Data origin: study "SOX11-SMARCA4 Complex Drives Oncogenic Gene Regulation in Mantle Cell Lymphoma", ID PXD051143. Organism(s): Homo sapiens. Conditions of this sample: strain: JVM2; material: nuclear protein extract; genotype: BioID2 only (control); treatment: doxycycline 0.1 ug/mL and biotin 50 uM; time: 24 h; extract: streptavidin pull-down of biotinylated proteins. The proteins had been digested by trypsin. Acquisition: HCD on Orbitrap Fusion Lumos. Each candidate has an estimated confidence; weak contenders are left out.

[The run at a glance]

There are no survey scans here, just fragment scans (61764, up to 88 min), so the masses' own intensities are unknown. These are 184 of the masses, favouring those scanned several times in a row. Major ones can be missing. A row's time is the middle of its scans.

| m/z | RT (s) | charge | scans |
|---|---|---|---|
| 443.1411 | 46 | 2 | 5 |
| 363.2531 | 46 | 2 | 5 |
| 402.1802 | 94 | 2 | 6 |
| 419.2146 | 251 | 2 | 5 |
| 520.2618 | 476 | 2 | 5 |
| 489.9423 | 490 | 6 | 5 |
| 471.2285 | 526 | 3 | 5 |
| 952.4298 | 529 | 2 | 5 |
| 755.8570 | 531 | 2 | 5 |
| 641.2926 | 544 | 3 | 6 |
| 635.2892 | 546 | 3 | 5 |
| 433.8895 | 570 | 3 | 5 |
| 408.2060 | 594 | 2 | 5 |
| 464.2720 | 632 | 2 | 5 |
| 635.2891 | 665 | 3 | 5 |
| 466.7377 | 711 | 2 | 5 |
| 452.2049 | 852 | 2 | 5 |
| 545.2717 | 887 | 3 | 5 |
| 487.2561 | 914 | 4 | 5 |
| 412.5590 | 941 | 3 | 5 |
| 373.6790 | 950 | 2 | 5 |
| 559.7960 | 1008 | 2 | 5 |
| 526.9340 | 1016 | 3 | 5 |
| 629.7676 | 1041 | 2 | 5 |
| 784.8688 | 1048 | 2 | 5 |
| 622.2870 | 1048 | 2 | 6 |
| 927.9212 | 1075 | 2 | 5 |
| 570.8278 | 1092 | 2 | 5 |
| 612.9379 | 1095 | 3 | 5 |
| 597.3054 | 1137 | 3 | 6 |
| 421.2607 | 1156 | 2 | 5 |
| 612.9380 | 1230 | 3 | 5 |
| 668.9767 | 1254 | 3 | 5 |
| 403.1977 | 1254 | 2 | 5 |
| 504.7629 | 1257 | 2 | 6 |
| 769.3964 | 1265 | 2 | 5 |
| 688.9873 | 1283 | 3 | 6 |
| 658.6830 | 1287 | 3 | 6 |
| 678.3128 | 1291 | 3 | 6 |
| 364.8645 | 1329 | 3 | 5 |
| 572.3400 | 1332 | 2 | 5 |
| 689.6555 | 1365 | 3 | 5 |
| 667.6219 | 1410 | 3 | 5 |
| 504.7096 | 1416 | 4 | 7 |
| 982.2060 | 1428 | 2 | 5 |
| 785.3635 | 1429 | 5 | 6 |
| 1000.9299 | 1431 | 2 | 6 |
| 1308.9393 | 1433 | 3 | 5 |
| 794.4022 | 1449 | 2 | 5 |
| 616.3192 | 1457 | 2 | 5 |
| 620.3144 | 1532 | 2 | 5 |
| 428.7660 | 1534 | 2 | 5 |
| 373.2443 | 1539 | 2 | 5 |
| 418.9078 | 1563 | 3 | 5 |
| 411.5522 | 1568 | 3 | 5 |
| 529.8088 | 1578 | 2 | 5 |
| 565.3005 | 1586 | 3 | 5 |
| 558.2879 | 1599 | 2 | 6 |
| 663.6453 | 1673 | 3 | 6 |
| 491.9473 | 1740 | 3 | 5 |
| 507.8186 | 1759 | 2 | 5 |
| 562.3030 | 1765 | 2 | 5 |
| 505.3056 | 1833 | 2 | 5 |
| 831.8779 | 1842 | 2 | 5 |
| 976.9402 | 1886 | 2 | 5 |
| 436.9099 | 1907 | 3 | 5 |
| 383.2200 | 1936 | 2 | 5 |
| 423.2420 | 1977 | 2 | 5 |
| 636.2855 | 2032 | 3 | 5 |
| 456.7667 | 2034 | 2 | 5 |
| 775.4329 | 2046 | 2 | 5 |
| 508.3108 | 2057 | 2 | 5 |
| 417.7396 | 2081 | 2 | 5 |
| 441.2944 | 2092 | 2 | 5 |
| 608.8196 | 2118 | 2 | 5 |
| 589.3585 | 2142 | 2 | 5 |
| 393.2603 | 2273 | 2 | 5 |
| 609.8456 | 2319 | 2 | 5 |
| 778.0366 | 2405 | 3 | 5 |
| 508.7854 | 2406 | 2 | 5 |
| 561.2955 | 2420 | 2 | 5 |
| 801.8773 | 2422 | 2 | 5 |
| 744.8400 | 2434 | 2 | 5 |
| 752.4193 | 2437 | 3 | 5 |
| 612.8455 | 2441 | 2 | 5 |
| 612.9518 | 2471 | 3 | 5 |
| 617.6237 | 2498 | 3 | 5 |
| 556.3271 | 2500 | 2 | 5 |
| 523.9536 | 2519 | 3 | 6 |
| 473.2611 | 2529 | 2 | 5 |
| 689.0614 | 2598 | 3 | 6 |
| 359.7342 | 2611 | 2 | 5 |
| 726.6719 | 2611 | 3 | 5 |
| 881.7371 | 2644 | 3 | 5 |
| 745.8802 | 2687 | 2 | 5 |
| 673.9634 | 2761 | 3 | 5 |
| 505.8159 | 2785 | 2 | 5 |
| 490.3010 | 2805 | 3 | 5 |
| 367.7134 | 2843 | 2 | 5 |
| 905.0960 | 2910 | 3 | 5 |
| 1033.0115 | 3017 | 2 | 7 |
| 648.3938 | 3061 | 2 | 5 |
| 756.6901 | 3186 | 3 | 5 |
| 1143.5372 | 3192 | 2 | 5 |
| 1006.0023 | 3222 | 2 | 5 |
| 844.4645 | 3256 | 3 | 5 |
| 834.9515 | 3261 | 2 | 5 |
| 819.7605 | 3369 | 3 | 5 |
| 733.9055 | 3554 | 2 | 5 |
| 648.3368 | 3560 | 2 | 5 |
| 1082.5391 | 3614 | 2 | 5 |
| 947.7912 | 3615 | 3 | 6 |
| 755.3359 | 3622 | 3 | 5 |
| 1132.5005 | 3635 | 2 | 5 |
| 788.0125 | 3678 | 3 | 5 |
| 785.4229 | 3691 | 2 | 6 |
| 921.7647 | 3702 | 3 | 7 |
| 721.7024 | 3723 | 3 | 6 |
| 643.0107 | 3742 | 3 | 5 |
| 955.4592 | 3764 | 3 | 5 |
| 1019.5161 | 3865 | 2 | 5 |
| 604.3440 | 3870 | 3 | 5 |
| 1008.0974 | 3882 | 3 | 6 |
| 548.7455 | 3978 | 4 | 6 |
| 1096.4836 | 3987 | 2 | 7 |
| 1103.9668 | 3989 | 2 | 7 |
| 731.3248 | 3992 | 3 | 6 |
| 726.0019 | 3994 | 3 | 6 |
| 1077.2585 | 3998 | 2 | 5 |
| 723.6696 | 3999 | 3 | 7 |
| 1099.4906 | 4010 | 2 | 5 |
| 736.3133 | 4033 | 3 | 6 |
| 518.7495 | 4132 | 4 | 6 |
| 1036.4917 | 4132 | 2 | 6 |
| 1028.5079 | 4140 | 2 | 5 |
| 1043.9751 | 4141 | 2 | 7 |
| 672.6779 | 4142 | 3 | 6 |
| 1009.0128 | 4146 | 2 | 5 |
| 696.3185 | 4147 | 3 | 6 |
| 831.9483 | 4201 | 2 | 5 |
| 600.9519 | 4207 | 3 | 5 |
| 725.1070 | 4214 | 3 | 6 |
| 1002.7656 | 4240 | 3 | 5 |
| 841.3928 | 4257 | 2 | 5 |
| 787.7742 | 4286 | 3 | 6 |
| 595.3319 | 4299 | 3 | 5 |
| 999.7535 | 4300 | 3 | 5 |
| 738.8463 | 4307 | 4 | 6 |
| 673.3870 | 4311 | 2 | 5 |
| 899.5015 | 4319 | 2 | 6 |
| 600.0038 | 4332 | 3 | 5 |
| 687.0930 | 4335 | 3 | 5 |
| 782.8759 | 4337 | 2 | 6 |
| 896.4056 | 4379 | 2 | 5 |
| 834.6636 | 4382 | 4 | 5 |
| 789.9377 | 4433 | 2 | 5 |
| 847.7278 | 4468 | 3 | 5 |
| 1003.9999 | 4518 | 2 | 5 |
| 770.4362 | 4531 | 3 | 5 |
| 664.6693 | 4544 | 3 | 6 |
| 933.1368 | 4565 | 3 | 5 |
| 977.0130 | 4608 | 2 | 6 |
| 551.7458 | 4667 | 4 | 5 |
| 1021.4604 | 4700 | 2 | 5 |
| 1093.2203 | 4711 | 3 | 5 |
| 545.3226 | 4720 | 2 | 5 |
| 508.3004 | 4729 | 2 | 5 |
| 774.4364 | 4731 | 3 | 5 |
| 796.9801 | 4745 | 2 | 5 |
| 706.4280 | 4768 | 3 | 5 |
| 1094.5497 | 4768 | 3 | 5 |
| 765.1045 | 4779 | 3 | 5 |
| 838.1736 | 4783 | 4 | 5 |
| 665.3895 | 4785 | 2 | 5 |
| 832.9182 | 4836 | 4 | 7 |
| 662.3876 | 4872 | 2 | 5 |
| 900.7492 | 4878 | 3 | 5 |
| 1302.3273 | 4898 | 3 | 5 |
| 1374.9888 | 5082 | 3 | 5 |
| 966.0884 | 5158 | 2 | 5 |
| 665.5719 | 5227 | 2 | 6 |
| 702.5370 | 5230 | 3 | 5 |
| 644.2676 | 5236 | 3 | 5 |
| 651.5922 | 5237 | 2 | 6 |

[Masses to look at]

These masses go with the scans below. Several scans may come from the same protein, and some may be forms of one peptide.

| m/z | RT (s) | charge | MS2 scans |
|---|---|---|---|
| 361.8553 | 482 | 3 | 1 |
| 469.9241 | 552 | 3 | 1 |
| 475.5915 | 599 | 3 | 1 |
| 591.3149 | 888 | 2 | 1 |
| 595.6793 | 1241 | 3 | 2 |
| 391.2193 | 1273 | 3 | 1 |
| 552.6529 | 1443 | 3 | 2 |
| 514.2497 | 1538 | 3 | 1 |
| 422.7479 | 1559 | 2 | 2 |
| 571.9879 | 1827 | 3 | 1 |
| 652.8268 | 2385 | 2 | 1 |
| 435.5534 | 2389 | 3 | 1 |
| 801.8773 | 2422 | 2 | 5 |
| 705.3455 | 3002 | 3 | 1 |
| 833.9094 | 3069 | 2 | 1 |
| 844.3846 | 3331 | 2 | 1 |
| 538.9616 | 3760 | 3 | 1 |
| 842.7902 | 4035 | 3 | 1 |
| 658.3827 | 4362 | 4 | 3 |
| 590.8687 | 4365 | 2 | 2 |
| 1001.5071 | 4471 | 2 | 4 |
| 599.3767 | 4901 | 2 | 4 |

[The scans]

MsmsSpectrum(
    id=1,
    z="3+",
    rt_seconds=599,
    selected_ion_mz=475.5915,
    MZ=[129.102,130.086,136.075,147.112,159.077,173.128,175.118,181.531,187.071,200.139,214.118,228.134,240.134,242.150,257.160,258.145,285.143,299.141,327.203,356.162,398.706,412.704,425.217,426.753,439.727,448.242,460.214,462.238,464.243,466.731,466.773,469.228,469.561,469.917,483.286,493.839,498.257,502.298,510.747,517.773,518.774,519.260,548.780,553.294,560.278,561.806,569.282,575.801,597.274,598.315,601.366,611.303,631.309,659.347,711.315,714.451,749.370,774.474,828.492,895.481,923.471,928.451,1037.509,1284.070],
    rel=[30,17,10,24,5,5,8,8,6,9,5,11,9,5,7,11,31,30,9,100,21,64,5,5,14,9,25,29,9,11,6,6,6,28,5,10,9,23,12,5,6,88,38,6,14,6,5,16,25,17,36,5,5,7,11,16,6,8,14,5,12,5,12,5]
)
Assignment: SRSEHNLVNIQK
Probability: 0.99
Annotation:
356.162	b6++
519.260	b9++
412.704	b7++
601.366	y5+
299.141	b5++
129.102	y1-H2O+
462.238	b8++
469.917	p-NH3+++
597.274	b5+
460.214	b4+
147.112	y1+
502.298	y4+
130.086	y1-NH3+
714.451	y6+
575.801	b10++
828.492	y7+
1037.509	b9+
510.747	b9-NH3++
923.471	b8+
258.145	y2-NH3+
711.315	b6+
228.134	int NL
327.203	int NLV
200.139	int NL-CO
257.160	y2-H2O+
569.282	a5+
242.150	int IQ
214.118	int VN

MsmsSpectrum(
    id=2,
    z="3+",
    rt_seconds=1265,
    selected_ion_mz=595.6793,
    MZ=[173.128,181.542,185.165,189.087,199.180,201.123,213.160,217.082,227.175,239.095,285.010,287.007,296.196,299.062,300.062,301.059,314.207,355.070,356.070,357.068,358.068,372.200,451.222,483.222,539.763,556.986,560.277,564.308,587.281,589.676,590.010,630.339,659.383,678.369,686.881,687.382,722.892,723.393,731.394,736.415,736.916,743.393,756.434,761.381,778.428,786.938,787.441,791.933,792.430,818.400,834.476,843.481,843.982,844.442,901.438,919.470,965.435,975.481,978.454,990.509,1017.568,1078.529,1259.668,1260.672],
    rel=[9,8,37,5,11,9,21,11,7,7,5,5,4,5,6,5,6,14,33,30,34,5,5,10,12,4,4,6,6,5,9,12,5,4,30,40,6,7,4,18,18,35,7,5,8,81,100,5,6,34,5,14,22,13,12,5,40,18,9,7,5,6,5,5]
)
Assignment: VLTVINQTQ[+0.9840]KENLRK
Probability: 0.80
Other possibilities: VLTVIN[+0.9840]QTQKENLRK (prob. 0.10)
Localization is not certain.
Annotation under the best match:
787.441	y13++ isotope
786.938	y13++
687.382	y11++ isotope
185.165	a2+
686.881	y11++
843.982	y14++ isotope
213.160	b2+
736.916	y12++ isotope
736.415	y12++
843.481	y14++
630.339	y10++
590.010	p-H2O+++ isotope
778.428	y13-NH3++
564.308	y9-H2O++
314.207	b3+
1260.672	y10+ isotope
1017.568	y8+
1259.668	y10+
589.676	p-H2O+++
834.476	y14-H2O++
659.383	y5+
296.196	b3-H2O+
678.369	y11-NH3++

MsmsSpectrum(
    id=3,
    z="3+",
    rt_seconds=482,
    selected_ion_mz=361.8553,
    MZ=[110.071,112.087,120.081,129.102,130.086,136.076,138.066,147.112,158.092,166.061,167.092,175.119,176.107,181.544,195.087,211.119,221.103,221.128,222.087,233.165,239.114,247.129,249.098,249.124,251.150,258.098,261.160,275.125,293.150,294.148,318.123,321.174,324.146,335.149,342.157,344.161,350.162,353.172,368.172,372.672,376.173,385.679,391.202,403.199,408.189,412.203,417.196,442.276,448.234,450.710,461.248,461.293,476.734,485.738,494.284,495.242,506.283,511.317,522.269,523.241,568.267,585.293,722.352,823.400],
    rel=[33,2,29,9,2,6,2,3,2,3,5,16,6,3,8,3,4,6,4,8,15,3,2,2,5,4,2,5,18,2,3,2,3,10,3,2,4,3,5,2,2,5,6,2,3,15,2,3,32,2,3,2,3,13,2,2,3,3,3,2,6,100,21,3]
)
Assignment: IFTHHLC[+57.0215]R
Probability: 0.99
Annotation:
585.293	y4+
110.071	imm. H
448.234	y3+
120.081	imm. F
722.352	y5+
293.150	y4++
175.119	y1+
239.114	int TH
412.203	y6++
485.738	y7++
335.149	y2+
233.165	a2+
568.267	y4-NH3+
221.128	int FT-CO
251.150	int HL
275.125	int HH
221.103	int TH-H2O
476.734	y7-H2O++
823.400	y6+
318.123	y2-NH3+
211.119	int TH-CO
247.129	int HH-CO
112.087	imm. R-NH3
249.124	int FT
158.092	y1-NH3+
376.173	int THH
261.160	b2+
403.199	y6-H2O++
523.241	int FTHH

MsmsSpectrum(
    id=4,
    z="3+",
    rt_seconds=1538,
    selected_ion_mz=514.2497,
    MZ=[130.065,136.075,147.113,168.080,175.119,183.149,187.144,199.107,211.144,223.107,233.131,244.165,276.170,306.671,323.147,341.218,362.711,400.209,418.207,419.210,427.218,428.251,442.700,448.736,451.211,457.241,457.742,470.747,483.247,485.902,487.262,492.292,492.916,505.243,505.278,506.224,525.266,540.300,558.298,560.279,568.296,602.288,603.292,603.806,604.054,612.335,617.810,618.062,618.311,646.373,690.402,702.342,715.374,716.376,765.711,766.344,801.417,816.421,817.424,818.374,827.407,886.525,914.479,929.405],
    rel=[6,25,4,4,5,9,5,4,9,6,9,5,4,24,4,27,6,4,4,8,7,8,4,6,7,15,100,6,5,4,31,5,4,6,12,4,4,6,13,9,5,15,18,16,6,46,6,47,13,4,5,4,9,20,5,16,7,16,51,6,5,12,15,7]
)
Assignment: M[+15.9949]LFKDDYPSSPPK
Probability: 0.99
Annotation:
612.335	y6+
341.218	y3+
136.075	imm. Y
306.671	y6++
766.344	b6+
233.131	a2+
428.251	y4+
929.405	b7+
244.165	y2+
506.224	int FKDD
147.113	y1+
492.916	p-CH4SO+++
702.342	b6-CH4SO+
Likely also present: LPTIDPNTR, charge 2, m/z 513.78; its peaks: y1+ 175.119, b2+ 211.144, y4+ 487.262, b5+ 540.300, y5+ 602.288, y6+ 715.374, y7+ 816.421

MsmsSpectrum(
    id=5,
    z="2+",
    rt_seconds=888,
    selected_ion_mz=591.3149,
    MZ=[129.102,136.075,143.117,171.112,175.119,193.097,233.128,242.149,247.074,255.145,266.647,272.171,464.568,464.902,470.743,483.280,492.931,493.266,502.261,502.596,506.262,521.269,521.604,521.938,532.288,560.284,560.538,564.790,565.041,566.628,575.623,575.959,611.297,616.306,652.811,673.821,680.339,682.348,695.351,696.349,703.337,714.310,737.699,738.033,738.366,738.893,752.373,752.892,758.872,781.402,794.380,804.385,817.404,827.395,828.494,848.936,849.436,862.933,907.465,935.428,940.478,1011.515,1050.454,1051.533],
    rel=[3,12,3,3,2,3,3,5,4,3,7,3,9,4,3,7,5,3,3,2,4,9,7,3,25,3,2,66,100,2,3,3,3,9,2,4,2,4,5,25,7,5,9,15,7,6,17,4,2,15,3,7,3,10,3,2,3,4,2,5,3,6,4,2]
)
Relative to scan 1, this peptide measures about 243.14 Da lighter. Recurring here: that scan's y7+. Moved by the same mass: scan 1's b8+ to 680.339 (b6+ here), b9+ to 794.380 (b7+ here).
Assignment: SEHNLVNIQK
Probability: 0.75
Other possibilities: AVAILC[+57.0215]NHQR (prob. 0.10); anything else (prob. 0.15)
The fragments do not clearly separate these candidates.
Annotation under the best match:
483.280	y8++
129.102	y1-H2O+
828.494	y7+
794.380	b7+
680.339	b6+
907.465	b8+

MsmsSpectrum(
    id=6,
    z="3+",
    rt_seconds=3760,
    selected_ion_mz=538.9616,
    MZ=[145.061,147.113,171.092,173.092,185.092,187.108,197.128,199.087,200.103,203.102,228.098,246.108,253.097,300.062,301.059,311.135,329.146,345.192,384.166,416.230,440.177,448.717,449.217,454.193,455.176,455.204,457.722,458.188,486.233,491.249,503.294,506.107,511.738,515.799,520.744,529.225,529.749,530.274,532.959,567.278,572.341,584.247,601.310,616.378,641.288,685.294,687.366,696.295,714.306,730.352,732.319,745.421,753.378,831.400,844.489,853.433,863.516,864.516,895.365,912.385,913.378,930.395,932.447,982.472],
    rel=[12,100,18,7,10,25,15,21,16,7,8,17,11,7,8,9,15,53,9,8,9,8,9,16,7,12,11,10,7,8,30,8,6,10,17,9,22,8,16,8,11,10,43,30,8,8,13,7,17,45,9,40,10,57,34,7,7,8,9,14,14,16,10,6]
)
Assignment: QLDDLK[+58.0055]VELSQLR
Probability: 0.75
Other possibilities: anything else (prob. 0.25)
Annotation:
745.421	y6+
844.489	y7+
503.294	y4+
616.378	y5+
532.959	p-H2O+++
454.193	b4-H2O+
687.366	y11++
572.341	y9++
515.799	y8++
753.378	b6-H2O+
567.278	b5-H2O+
491.249	b8-H2O++
455.176	b4-NH3+
853.433	b7-NH3+
982.472	b8-NH3+

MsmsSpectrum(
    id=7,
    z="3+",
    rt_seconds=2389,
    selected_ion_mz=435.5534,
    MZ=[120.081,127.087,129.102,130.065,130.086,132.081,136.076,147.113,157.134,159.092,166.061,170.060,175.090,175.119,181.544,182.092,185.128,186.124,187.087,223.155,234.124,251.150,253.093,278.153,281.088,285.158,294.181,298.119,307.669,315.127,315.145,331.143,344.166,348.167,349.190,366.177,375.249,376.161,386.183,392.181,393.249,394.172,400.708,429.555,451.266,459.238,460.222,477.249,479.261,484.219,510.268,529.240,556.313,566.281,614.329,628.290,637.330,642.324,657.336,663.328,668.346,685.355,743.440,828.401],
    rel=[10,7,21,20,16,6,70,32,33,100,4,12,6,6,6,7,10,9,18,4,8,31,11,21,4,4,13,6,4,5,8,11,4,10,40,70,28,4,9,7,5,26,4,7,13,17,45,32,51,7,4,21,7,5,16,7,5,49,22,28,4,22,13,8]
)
Assignment: LHDLYWQAMK
Probability: 0.99
Annotation:
159.092	imm. W
366.177	b3+
136.076	imm. Y
479.261	b4+
642.324	b5+
460.222	y4-NH3+
349.190	y3+
477.249	y4+
147.113	y1+
251.150	b2+
663.328	y5+
278.153	y2+
129.102	y1-H2O+
529.240	int HDLY
459.238	y4-H2O+
130.086	y1-NH3+
614.329	a5+
451.266	a4+
253.093	int HD
331.143	int QAM
348.167	b3-H2O+
386.183	int WQA
828.401	b6+
315.145	int WQ
429.555	p-H2O+++
392.181	int DLY
223.155	a2+

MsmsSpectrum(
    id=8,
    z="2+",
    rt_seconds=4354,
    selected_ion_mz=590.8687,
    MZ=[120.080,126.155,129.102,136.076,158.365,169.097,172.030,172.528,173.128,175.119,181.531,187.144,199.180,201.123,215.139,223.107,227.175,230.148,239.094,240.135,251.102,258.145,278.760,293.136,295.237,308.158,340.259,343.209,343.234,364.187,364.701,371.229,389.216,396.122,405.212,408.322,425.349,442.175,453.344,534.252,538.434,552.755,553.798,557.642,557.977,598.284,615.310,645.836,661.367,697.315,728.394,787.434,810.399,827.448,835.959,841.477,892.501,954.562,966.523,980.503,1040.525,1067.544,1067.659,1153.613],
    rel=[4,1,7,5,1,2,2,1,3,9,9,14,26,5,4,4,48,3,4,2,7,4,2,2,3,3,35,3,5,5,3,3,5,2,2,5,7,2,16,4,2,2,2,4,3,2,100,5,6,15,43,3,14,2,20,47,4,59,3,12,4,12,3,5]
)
Assignment: LLLLLPEVDR
Probability: 0.99
Annotation:
615.310	y5+
954.562	y8+
227.175	b2+
841.477	y7+
728.394	y6+
340.259	b3+
199.180	a2+
453.344	b4+
175.119	y1+
425.349	a4+
389.216	y3+
364.701	y6++
308.158	y5++
598.284	y5-NH3+

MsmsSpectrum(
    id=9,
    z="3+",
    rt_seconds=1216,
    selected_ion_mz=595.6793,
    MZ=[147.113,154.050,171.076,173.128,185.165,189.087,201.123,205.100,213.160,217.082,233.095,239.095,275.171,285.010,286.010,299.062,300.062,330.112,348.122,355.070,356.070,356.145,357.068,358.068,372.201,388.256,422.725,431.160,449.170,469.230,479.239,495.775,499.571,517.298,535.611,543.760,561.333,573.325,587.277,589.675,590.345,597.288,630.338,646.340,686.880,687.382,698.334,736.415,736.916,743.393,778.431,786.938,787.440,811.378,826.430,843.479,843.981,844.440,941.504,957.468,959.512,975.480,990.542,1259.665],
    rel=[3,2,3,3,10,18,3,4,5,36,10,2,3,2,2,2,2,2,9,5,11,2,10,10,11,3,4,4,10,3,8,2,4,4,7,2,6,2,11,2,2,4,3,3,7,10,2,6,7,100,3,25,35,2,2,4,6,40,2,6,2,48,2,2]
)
Assignment: VLTVINQTQKEN[+0.9840]LRK
Probability: 0.25
Other possibilities: VLTVINQTQ[+0.9840]KENLRK (prob. 0.20); VLTVINQ[+0.9840]TQKENLRK (prob. 0.20); VLTVIN[+0.9840]QTQKENLRK (prob. 0.15); anything else (prob. 0.20)
Localization is not certain.
Annotation under the best match:
787.440	y13++ isotope
786.938	y13++
185.165	a2+
687.382	y11++ isotope
736.916	y12++ isotope
686.880	y11++
736.415	y12++
843.981	y14++ isotope
213.160	b2+
843.479	y14++
147.113	y1+
630.338	y10++
778.431	y13-NH3++
1259.665	y10+
589.675	p-H2O+++

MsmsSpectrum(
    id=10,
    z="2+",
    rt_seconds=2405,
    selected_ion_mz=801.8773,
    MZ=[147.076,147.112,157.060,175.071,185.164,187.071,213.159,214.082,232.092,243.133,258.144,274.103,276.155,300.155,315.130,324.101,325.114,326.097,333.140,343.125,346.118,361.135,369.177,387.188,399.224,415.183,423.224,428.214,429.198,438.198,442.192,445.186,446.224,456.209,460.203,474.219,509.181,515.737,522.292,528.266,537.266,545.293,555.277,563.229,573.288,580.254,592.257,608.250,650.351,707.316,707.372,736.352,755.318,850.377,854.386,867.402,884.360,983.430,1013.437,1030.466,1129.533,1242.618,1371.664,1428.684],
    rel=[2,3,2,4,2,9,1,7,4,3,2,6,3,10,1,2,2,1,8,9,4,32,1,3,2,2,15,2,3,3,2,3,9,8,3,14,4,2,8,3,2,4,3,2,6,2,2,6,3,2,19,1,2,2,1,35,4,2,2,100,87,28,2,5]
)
Assignment: SSGEIVYC[+57.0215]GQVFEK
Probability: 0.99
Annotation:
1030.466	y8+
1129.533	y9+
867.402	y7+
361.135	b4+
1242.618	y10+
707.372	y6+
423.224	y3+
474.219	b5+
300.155	int GEI
187.071	int GE
343.125	b4-H2O+
446.224	a5+
522.292	y4+
456.209	b5-H2O+
333.140	a4+
214.082	b3-H2O+
573.288	b6+
274.103	int SGE
1428.684	y12+
509.181	int YC[+57.0215]GQ
346.118	int C[+57.0215]GQ
232.092	b3+
175.071	b2+
545.293	a6+
147.112	y1+
555.277	b6-H2O+
276.155	y2+
243.133	int EI
445.186	int C[+57.0215]GQV
387.188	int SGEI
650.351	y5+
850.377	y7-NH3+
1371.664	y11+
258.144	y2-H2O+
147.076	a2+
324.101	int YC[+57.0215]
1013.437	y8-NH3+
515.737	y8++
185.164	int IV-CO
157.060	b2-H2O+
399.224	int GEIV
213.159	int IV
736.352	b7+

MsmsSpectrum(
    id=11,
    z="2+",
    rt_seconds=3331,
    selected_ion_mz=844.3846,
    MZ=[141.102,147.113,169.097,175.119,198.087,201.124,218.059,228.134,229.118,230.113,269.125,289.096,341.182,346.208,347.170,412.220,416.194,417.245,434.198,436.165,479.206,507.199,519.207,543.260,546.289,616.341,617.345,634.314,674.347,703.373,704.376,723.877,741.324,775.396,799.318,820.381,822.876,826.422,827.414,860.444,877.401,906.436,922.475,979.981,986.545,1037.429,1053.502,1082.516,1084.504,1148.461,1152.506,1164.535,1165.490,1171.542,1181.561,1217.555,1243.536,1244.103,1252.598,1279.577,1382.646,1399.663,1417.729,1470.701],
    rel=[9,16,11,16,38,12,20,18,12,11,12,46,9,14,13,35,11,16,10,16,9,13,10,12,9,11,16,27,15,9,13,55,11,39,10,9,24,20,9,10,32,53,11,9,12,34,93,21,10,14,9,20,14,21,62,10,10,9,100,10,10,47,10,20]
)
Assignment: GC[+57.0215]AFAQFMTQEAAQK
Probability: 0.99
Annotation:
1252.598	y11+
1053.502	y9+
1181.561	y10+
906.436	y8+
1399.663	y12+
289.096	b3+
775.396	y7+
1470.701	y13+
1164.535	y10-NH3+
218.059	b2+
417.245	y4+
436.165	b4+
147.113	y1+
674.347	y6+
346.208	y3+
347.170	int FAQ
507.199	b5+
230.113	int TQ
1382.646	y12-NH3+
546.289	y5+
479.206	a5+

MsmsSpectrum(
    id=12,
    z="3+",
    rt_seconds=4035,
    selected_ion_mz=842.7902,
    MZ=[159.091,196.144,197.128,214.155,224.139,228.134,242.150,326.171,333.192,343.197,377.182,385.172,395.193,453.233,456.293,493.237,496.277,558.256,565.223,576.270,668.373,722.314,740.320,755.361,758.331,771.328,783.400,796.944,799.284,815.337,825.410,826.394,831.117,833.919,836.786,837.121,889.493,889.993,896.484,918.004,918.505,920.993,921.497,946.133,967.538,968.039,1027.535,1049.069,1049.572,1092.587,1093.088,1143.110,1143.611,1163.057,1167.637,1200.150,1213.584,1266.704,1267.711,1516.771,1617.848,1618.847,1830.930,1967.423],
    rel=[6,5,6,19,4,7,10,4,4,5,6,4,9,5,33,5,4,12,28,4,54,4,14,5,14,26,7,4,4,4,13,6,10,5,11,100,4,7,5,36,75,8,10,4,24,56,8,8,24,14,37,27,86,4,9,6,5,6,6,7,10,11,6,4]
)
Assignment: QLTSYVGSVRPLVTELDPDAPIR
Probability: 0.90
Annotation:
837.121	p-NH3+++
918.505	y17++ isotope
668.373	y6+
918.004	y17++
456.293	y4+
1143.110	y21++
967.538	y18++
214.155	a2+
1092.587	y20++
836.786	p-H2O+++
921.497	b17-H2O++ isotope
242.150	b2+
1049.069	y19++
920.993	b17-H2O++
783.400	y7+
889.993	y16++ isotope
896.484	y8+
343.197	b3+
224.139	b2-H2O+
326.171	b3-NH3+
576.270	b5-NH3+
889.493	y16++

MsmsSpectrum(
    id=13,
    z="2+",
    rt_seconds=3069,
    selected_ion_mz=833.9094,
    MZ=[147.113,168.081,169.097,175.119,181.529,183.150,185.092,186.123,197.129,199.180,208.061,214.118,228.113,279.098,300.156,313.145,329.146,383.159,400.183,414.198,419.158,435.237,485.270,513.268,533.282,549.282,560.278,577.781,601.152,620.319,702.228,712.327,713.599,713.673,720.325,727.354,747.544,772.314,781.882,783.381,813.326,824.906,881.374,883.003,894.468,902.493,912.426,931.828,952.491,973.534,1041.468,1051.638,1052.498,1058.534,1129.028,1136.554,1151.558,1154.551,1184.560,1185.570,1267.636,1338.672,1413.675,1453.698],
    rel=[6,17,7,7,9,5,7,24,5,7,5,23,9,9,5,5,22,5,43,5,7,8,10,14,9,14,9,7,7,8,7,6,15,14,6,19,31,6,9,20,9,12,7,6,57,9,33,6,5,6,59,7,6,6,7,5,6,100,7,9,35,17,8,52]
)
Assignment: NVDAILEEYANC[+57.0215]KK
Probability: 0.99
Annotation:
1154.551	y9+
1041.468	y8+
1453.698	y12+
400.183	b4+
1267.636	y10+
912.426	y7+
186.123	a2+
214.118	b2+
329.146	b3+
783.381	y6+
727.354	y12++
1338.672	y11+
513.268	b5+
549.282	y4+
824.906	p-H2O++
485.270	a5+
620.319	y5+
435.237	y3+
577.781	y9++
147.113	y1+
300.156	int DAI
383.159	b4-NH3+

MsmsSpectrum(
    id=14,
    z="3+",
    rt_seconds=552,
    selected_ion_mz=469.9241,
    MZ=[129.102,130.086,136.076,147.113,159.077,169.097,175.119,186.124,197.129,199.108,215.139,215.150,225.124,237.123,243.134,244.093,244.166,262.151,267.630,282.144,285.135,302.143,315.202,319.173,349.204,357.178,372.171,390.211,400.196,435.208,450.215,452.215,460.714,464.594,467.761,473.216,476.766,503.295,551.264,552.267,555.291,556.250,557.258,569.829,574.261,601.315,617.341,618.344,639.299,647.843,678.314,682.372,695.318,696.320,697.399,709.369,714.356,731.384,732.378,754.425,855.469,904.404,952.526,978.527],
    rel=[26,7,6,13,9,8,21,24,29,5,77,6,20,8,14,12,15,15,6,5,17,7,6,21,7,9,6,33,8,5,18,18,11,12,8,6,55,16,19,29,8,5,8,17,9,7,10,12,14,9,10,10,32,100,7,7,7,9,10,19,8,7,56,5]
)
Assignment: IENVPTGPNNKPK
Probability: 0.99
Annotation:
215.139	a2+
952.526	y9+
476.766	y9++
129.102	y1-H2O+
225.124	b2-H2O+
754.425	y7+
244.166	y2+
243.134	b2+
147.113	y1+
647.843	y12++
357.178	b3+
855.469	y8+
467.761	y9-H2O++
130.086	y1-NH3+
349.204	y6++
697.399	y6+
Likely also present: HFSTTTNNIQSR, charge 3, m/z 469.23; its peaks: y1+ 175.119, y2+ 262.151, b2+ 285.135, y3+ 390.211, b4+ 473.216, y4+ 503.295, b5+ 574.261, y5+ 617.341, y6+ 731.384

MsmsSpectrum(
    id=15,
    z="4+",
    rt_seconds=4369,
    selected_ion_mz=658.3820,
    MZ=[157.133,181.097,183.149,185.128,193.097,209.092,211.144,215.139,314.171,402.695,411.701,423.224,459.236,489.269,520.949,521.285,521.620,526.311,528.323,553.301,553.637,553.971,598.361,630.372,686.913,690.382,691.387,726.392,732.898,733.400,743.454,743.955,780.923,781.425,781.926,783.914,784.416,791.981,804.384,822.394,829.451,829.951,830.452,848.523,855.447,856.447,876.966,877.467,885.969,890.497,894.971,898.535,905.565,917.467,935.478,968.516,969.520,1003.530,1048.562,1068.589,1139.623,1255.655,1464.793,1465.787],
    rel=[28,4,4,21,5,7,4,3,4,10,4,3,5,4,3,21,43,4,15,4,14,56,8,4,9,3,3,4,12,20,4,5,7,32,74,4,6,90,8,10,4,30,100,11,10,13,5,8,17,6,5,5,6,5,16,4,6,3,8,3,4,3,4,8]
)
Assignment: HPVLC[+57.0215]QSLLPILVQHITGPVRPR
Probability: 0.90
Annotation:
791.981	y14++
935.478	b8+
528.323	y14+++
848.523	y15++
822.394	b7+
402.695	b7-H2O++
686.913	y12++
804.384	b7-H2O+
1048.562	b9+
917.467	b8-H2O+
459.236	b8-H2O++
743.955	y13++ isotope
743.454	y13++
630.372	y11++
411.701	b7++
Likely also present: AIEPPPLDAVIEAEHTLR, charge 3, m/z 657.69; its peaks: b2+ 185.128, b3+ 314.171, y4+ 526.311, y6+ 726.392, y8+ 968.516

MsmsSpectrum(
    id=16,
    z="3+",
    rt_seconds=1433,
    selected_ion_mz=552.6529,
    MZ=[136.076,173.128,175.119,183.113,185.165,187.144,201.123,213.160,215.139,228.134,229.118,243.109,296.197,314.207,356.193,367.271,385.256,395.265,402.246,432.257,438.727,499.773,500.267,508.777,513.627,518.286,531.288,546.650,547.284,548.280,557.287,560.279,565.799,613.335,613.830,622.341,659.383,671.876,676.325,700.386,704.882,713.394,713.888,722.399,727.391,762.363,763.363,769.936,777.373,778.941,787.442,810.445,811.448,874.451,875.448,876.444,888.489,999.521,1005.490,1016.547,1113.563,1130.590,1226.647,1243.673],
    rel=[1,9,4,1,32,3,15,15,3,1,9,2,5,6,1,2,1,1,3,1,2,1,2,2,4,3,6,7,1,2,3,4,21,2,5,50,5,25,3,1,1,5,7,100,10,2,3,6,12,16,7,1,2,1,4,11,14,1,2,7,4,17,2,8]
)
Assignment: VLTVINQTQKENLR
Probability: 0.99
Annotation:
722.399	y12++
622.341	y10++
185.165	a2+
671.876	y11++
565.799	y9++
1130.590	y9+
778.941	y13++
201.123	int TV
213.160	b2+
888.489	y7+
173.128	int TV-CO
1243.673	y10+
1016.547	y8+
546.650	p-H2O+++
713.888	y12-NH3++
787.442	y6+
769.936	y13-H2O++
531.288	y4+
314.207	b3+
659.383	y5+
713.394	y12-H2O++
296.197	b3-H2O+
613.830	y10-NH3++
1113.563	y9-NH3+
175.119	y1+
557.287	y9-NH3++
402.246	y3+
215.139	int LT
187.144	int LT-CO
613.335	y10-H2O++
1226.647	y10-NH3+
508.777	y8++
500.267	y8-NH3++
243.109	int NQ
395.265	b4-H2O+
228.134	int IN
183.113	int TV-H2O
999.521	y8-NH3+
499.773	y8-H2O++
356.193	int INQ

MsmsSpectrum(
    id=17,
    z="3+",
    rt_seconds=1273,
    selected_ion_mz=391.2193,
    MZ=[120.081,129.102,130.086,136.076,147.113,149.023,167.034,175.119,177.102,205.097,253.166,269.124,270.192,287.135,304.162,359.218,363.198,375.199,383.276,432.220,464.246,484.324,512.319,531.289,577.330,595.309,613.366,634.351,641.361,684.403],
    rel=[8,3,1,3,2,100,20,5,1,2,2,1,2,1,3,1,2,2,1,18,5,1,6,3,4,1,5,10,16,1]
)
Assignment: LRLEEVGAER
Probability: 0.99
Annotation:
432.220	y4+
641.361	b5+
512.319	b4+
613.366	a5+
175.119	y1+
531.289	y5+
304.162	y2+
253.166	b2-NH3+
375.199	y3+
270.192	b2+
484.324	a4+
287.135	y2-NH3+
383.276	b3+

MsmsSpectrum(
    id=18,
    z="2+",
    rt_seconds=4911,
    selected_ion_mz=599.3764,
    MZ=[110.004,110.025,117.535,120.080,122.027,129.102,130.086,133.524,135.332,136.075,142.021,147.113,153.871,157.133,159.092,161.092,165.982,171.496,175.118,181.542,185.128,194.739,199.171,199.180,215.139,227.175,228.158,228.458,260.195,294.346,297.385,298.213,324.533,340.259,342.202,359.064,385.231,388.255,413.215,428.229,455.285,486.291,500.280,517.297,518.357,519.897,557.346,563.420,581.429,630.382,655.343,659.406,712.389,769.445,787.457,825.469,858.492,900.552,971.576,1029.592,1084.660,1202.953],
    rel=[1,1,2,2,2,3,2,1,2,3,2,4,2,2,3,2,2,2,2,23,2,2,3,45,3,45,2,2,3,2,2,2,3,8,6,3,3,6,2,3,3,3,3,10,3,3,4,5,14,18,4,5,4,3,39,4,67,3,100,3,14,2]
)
Assignment: IIIILENLEK
Probability: 0.90
Annotation:
971.576	y8+
858.492	y7+
199.180	a2+
227.175	b2+
1084.660	y9+
340.259	b3+
147.113	y1+
486.291	y8++
129.102	y1-H2O+
130.086	y1-NH3+
Likely also present: NVQALEIELQSQLALK, charge 3, m/z 599.68; its peaks: y2+ 260.195, b4+ 413.215, b6+ 655.343, y6+ 659.406, y8+ 900.552, y9+ 1029.592

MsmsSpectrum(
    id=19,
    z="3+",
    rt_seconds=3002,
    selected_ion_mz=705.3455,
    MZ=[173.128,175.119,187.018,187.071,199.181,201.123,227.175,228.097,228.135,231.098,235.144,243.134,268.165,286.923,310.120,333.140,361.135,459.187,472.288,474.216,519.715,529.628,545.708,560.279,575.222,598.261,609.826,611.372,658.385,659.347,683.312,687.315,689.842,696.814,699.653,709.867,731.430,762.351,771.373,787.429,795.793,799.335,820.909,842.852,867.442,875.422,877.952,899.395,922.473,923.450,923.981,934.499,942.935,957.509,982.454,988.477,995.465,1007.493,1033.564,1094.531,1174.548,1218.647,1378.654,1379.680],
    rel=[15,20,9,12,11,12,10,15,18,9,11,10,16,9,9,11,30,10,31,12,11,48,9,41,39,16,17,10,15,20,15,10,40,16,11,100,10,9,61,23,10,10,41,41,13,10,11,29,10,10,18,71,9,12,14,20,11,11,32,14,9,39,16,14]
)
Against scan 10, the neutral mass is about 511.27 Da heavier. Recurring here: scan 10's b4+ and b5+. Shifted by that mass: scan 10's y1+ to 658.385 (y5+ here), y2+ to 787.429 (y6+ here), y3+ to 934.499 (y7+ here), y4+ to 1033.564 (y8+ here), y6+ to 1218.647 (y10+ here).
Assignment: SSGEIVYC[+57.0215]GQVFEK[+58.0055]SPLR
Probability: 0.75
Other possibilities: anything else (prob. 0.25)
Annotation:
934.499	y7+
771.373	y12++
820.909	y13++
689.842	y11++
1218.647	y10+
1033.564	y8+
472.288	y4+
361.135	b4+
787.429	y6+
175.119	y1+
228.135	y4-NH3++
609.826	y10++
658.385	y5+
474.216	b5+
333.140	a4+

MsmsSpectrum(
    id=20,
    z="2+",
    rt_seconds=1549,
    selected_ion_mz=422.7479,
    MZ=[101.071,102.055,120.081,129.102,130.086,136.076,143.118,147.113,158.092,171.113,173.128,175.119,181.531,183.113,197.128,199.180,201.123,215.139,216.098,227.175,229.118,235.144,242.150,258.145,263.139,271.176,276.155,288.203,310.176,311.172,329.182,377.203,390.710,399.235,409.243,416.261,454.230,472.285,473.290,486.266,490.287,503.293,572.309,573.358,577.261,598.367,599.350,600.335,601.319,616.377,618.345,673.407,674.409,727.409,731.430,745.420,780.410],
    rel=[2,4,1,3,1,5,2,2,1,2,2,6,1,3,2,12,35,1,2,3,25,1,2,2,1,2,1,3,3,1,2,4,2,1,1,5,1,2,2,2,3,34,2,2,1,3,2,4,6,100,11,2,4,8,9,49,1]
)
Assignment: VELSQLR
Probability: 0.99
Annotation:
616.377	y5+
745.420	y6+
201.123	a2+
503.293	y4+
229.118	b2+
727.409	y6-H2O+
175.119	y1+
416.261	y3+
102.055	imm. E
598.367	y5-H2O+
288.203	y2+
599.350	y5-NH3+
101.071	imm. Q
242.150	int QL
329.182	int LSQ
486.266	y4-NH3+
271.176	y2-NH3+
216.098	int SQ
311.172	int LSQ-H2O
399.235	y3-NH3+
158.092	y1-NH3+

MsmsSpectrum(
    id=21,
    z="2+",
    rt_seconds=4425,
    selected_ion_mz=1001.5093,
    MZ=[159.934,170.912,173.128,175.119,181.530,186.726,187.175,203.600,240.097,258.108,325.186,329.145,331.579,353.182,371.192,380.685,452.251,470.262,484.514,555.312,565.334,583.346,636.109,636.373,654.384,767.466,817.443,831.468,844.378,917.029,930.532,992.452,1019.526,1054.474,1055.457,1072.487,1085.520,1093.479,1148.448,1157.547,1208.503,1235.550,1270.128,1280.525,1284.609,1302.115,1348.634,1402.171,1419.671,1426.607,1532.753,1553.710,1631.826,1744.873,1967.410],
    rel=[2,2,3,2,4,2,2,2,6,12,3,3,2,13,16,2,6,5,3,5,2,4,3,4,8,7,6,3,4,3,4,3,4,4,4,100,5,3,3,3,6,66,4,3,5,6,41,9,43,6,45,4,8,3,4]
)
Assignment: EQLVLALYPQTTC[+57.0215]FYR
Probability: 0.99
Annotation:
1072.487	y8+
1235.550	y9+
1532.753	y12+
1419.671	y11+
1348.634	y10+
371.192	b3+
353.182	b3-H2O+
258.108	b2+
1631.826	y13+
654.384	b6+
767.466	b7+
240.097	b2-H2O+
452.251	b4-H2O+
470.262	b4+
930.532	b8+
636.373	b6-H2O+
1054.474	y8-H2O+
1055.457	y8-NH3+
583.346	b5+
565.334	b5-H2O+
175.119	y1+
Likely also present: RQDLEDSLQAQQYFADANEAESWMR, charge 3, m/z 1001.12; its peaks: b7+ 844.378, b9+ 1085.520, y9+ 1093.479, y10+ 1208.503, b11+ 1284.609, y12+ 1426.607

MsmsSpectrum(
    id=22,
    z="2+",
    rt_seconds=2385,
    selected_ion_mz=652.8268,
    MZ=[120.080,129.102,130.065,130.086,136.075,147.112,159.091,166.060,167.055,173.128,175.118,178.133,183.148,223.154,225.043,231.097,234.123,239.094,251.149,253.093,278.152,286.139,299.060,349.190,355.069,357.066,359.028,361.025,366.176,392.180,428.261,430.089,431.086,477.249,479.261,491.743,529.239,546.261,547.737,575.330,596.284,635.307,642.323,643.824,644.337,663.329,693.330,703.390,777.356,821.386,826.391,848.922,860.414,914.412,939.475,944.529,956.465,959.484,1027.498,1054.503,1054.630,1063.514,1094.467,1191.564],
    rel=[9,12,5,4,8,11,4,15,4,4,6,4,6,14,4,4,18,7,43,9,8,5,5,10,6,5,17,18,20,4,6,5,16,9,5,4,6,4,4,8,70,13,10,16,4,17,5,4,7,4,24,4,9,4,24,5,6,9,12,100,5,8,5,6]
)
The same neutral mass as scan 7, at another charge and at about the same time. Recurring here: scan 7's b3+, b4+, b5+, y1+, y2+, y3+, y4+ and y5+.
Assignment: LHDLYWQAMK
Probability: 0.99
Annotation:
1054.503	y8+
596.284	y9++
251.149	b2+
939.475	y7+
826.391	y6+
366.176	b3+
663.329	y5+
643.824	p-H2O++
223.154	a2+
129.102	y1-H2O+
1027.498	b8+
147.112	y1+
642.323	b5+
349.190	y3+
477.249	y4+
253.093	int HD
278.152	y2+
136.075	imm. Y
529.239	int HDLY
956.465	b7+
1191.564	y9+
479.261	b4+
130.086	y1-NH3+
392.180	int DLY
159.091	imm. W

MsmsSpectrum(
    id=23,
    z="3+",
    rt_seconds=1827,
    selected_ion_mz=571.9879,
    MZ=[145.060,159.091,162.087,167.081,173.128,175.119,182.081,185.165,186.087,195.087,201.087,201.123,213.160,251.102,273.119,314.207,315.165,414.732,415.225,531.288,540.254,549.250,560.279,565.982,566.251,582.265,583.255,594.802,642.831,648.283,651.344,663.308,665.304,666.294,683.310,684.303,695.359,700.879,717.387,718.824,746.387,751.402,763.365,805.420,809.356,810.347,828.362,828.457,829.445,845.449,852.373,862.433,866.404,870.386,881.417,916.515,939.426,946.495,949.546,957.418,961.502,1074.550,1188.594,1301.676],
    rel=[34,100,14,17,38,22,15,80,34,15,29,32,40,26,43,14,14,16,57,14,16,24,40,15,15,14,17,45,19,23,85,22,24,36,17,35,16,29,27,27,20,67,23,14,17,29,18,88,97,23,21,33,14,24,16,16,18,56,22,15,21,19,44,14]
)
Relative to scan 16, this peptide measures about 58.00 Da heavier. The peaks in common include scan 16's b2+, b3+, y1+ and y4+. Shifted by that mass: that scan's y5+ to 717.387, y6+ to 845.449, y7+ to 946.495, y8+ to 1074.550, y9+ to 1188.594.
Assignment: VLTVINQTQK[+58.0055]ENLR
Probability: 0.75
Other possibilities: anything else (prob. 0.25)
Annotation:
651.344	y10++
185.165	a2+
751.402	y12++
946.495	y7+
594.802	y9++
1188.594	y9+
213.160	b2+
700.879	y11++
717.387	y5+
845.449	y6+
175.119	y1+
642.831	y10-NH3++
1074.550	y8+
565.982	p-H2O+++
531.288	y4+
1301.676	y10+
314.207	b3+

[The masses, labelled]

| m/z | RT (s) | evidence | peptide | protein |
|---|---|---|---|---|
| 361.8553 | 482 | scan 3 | IFTHHLC[+57.0215]R | MYBBP1A |
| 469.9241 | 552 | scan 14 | IENVPTGPNNKPK | PPIH |
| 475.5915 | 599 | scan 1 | SRSEHNLVNIQK | SGF29 |
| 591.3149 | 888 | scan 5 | SEHNLVNIQK (uncertain) | SGF29, if the peptide is right |
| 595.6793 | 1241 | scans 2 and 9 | VLTVINQTQ[+0.9840]KENLRK (site uncertain) | RPL35 |
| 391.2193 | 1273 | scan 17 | LRLEEVGAER | BRMS1 |
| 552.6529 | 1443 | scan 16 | VLTVINQTQKENLR | RPL35 |
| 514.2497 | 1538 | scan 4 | M[+15.9949]LFKDDYPSSPPK | UBE2I |
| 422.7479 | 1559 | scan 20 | VELSQLR | RPL35 (or a close relative) |
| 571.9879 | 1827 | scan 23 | VLTVINQTQK[+58.0055]ENLR (uncertain) | RPL35, if the peptide is right |
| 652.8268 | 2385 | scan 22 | LHDLYWQAMK | MYBBP1A |
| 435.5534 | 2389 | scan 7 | LHDLYWQAMK | MYBBP1A |
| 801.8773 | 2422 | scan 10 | SSGEIVYC[+57.0215]GQVFEK | RPL18A |
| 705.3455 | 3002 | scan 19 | SSGEIVYC[+57.0215]GQVFEK[+58.0055]SPLR (uncertain) | RPL18A, if the peptide is right |
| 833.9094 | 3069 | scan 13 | NVDAILEEYANC[+57.0215]KK | MORF4L2 |
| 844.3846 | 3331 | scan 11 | GC[+57.0215]AFAQFMTQEAAQK | RBM28 |
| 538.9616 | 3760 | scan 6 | QLDDLK[+58.0055]VELSQLR (uncertain) | RPL35, if the peptide is right |
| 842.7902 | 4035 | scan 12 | QLTSYVGSVRPLVTELDPDAPIR | NUP107 |
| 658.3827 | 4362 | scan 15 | HPVLC[+57.0215]QSLLPILVQHITGPVRPR | MYBBP1A |
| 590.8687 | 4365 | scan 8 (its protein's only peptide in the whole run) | LLLLLPEVDR | ASXL2 (or a close relative) (rests on one peptide) |
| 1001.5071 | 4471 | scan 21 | EQLVLALYPQTTC[+57.0215]FYR | SGF29 |
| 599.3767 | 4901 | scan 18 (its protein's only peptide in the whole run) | IIIILENLEK | CTTNBP2 (rests on one peptide) |

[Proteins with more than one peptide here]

- Scans 1 and 21: 2 peptides of SAGA-associated factor 29 (SGF29, Q96ES7). These scans cover residues 29-40 and 231-246 of its 293 residues. Scan 5 may belong here too.
- Scans 2, 16 and 20: 3 peptides of Large ribosomal subunit protein uL29 (RPL35, P42766). These scans cover residues 26-32 and 57-71 of its 123 residues. 1 of the peptides could also come from a close relative. Scans 6, 9 and 23 may belong here too.
- Scans 3, 7, 15 and 22: 3 peptides of Myb-binding protein 1A (MYBBP1A, Q9BQG0). These scans cover residues 878-885, 1005-1027 and 1131-1140 of its 1328 residues.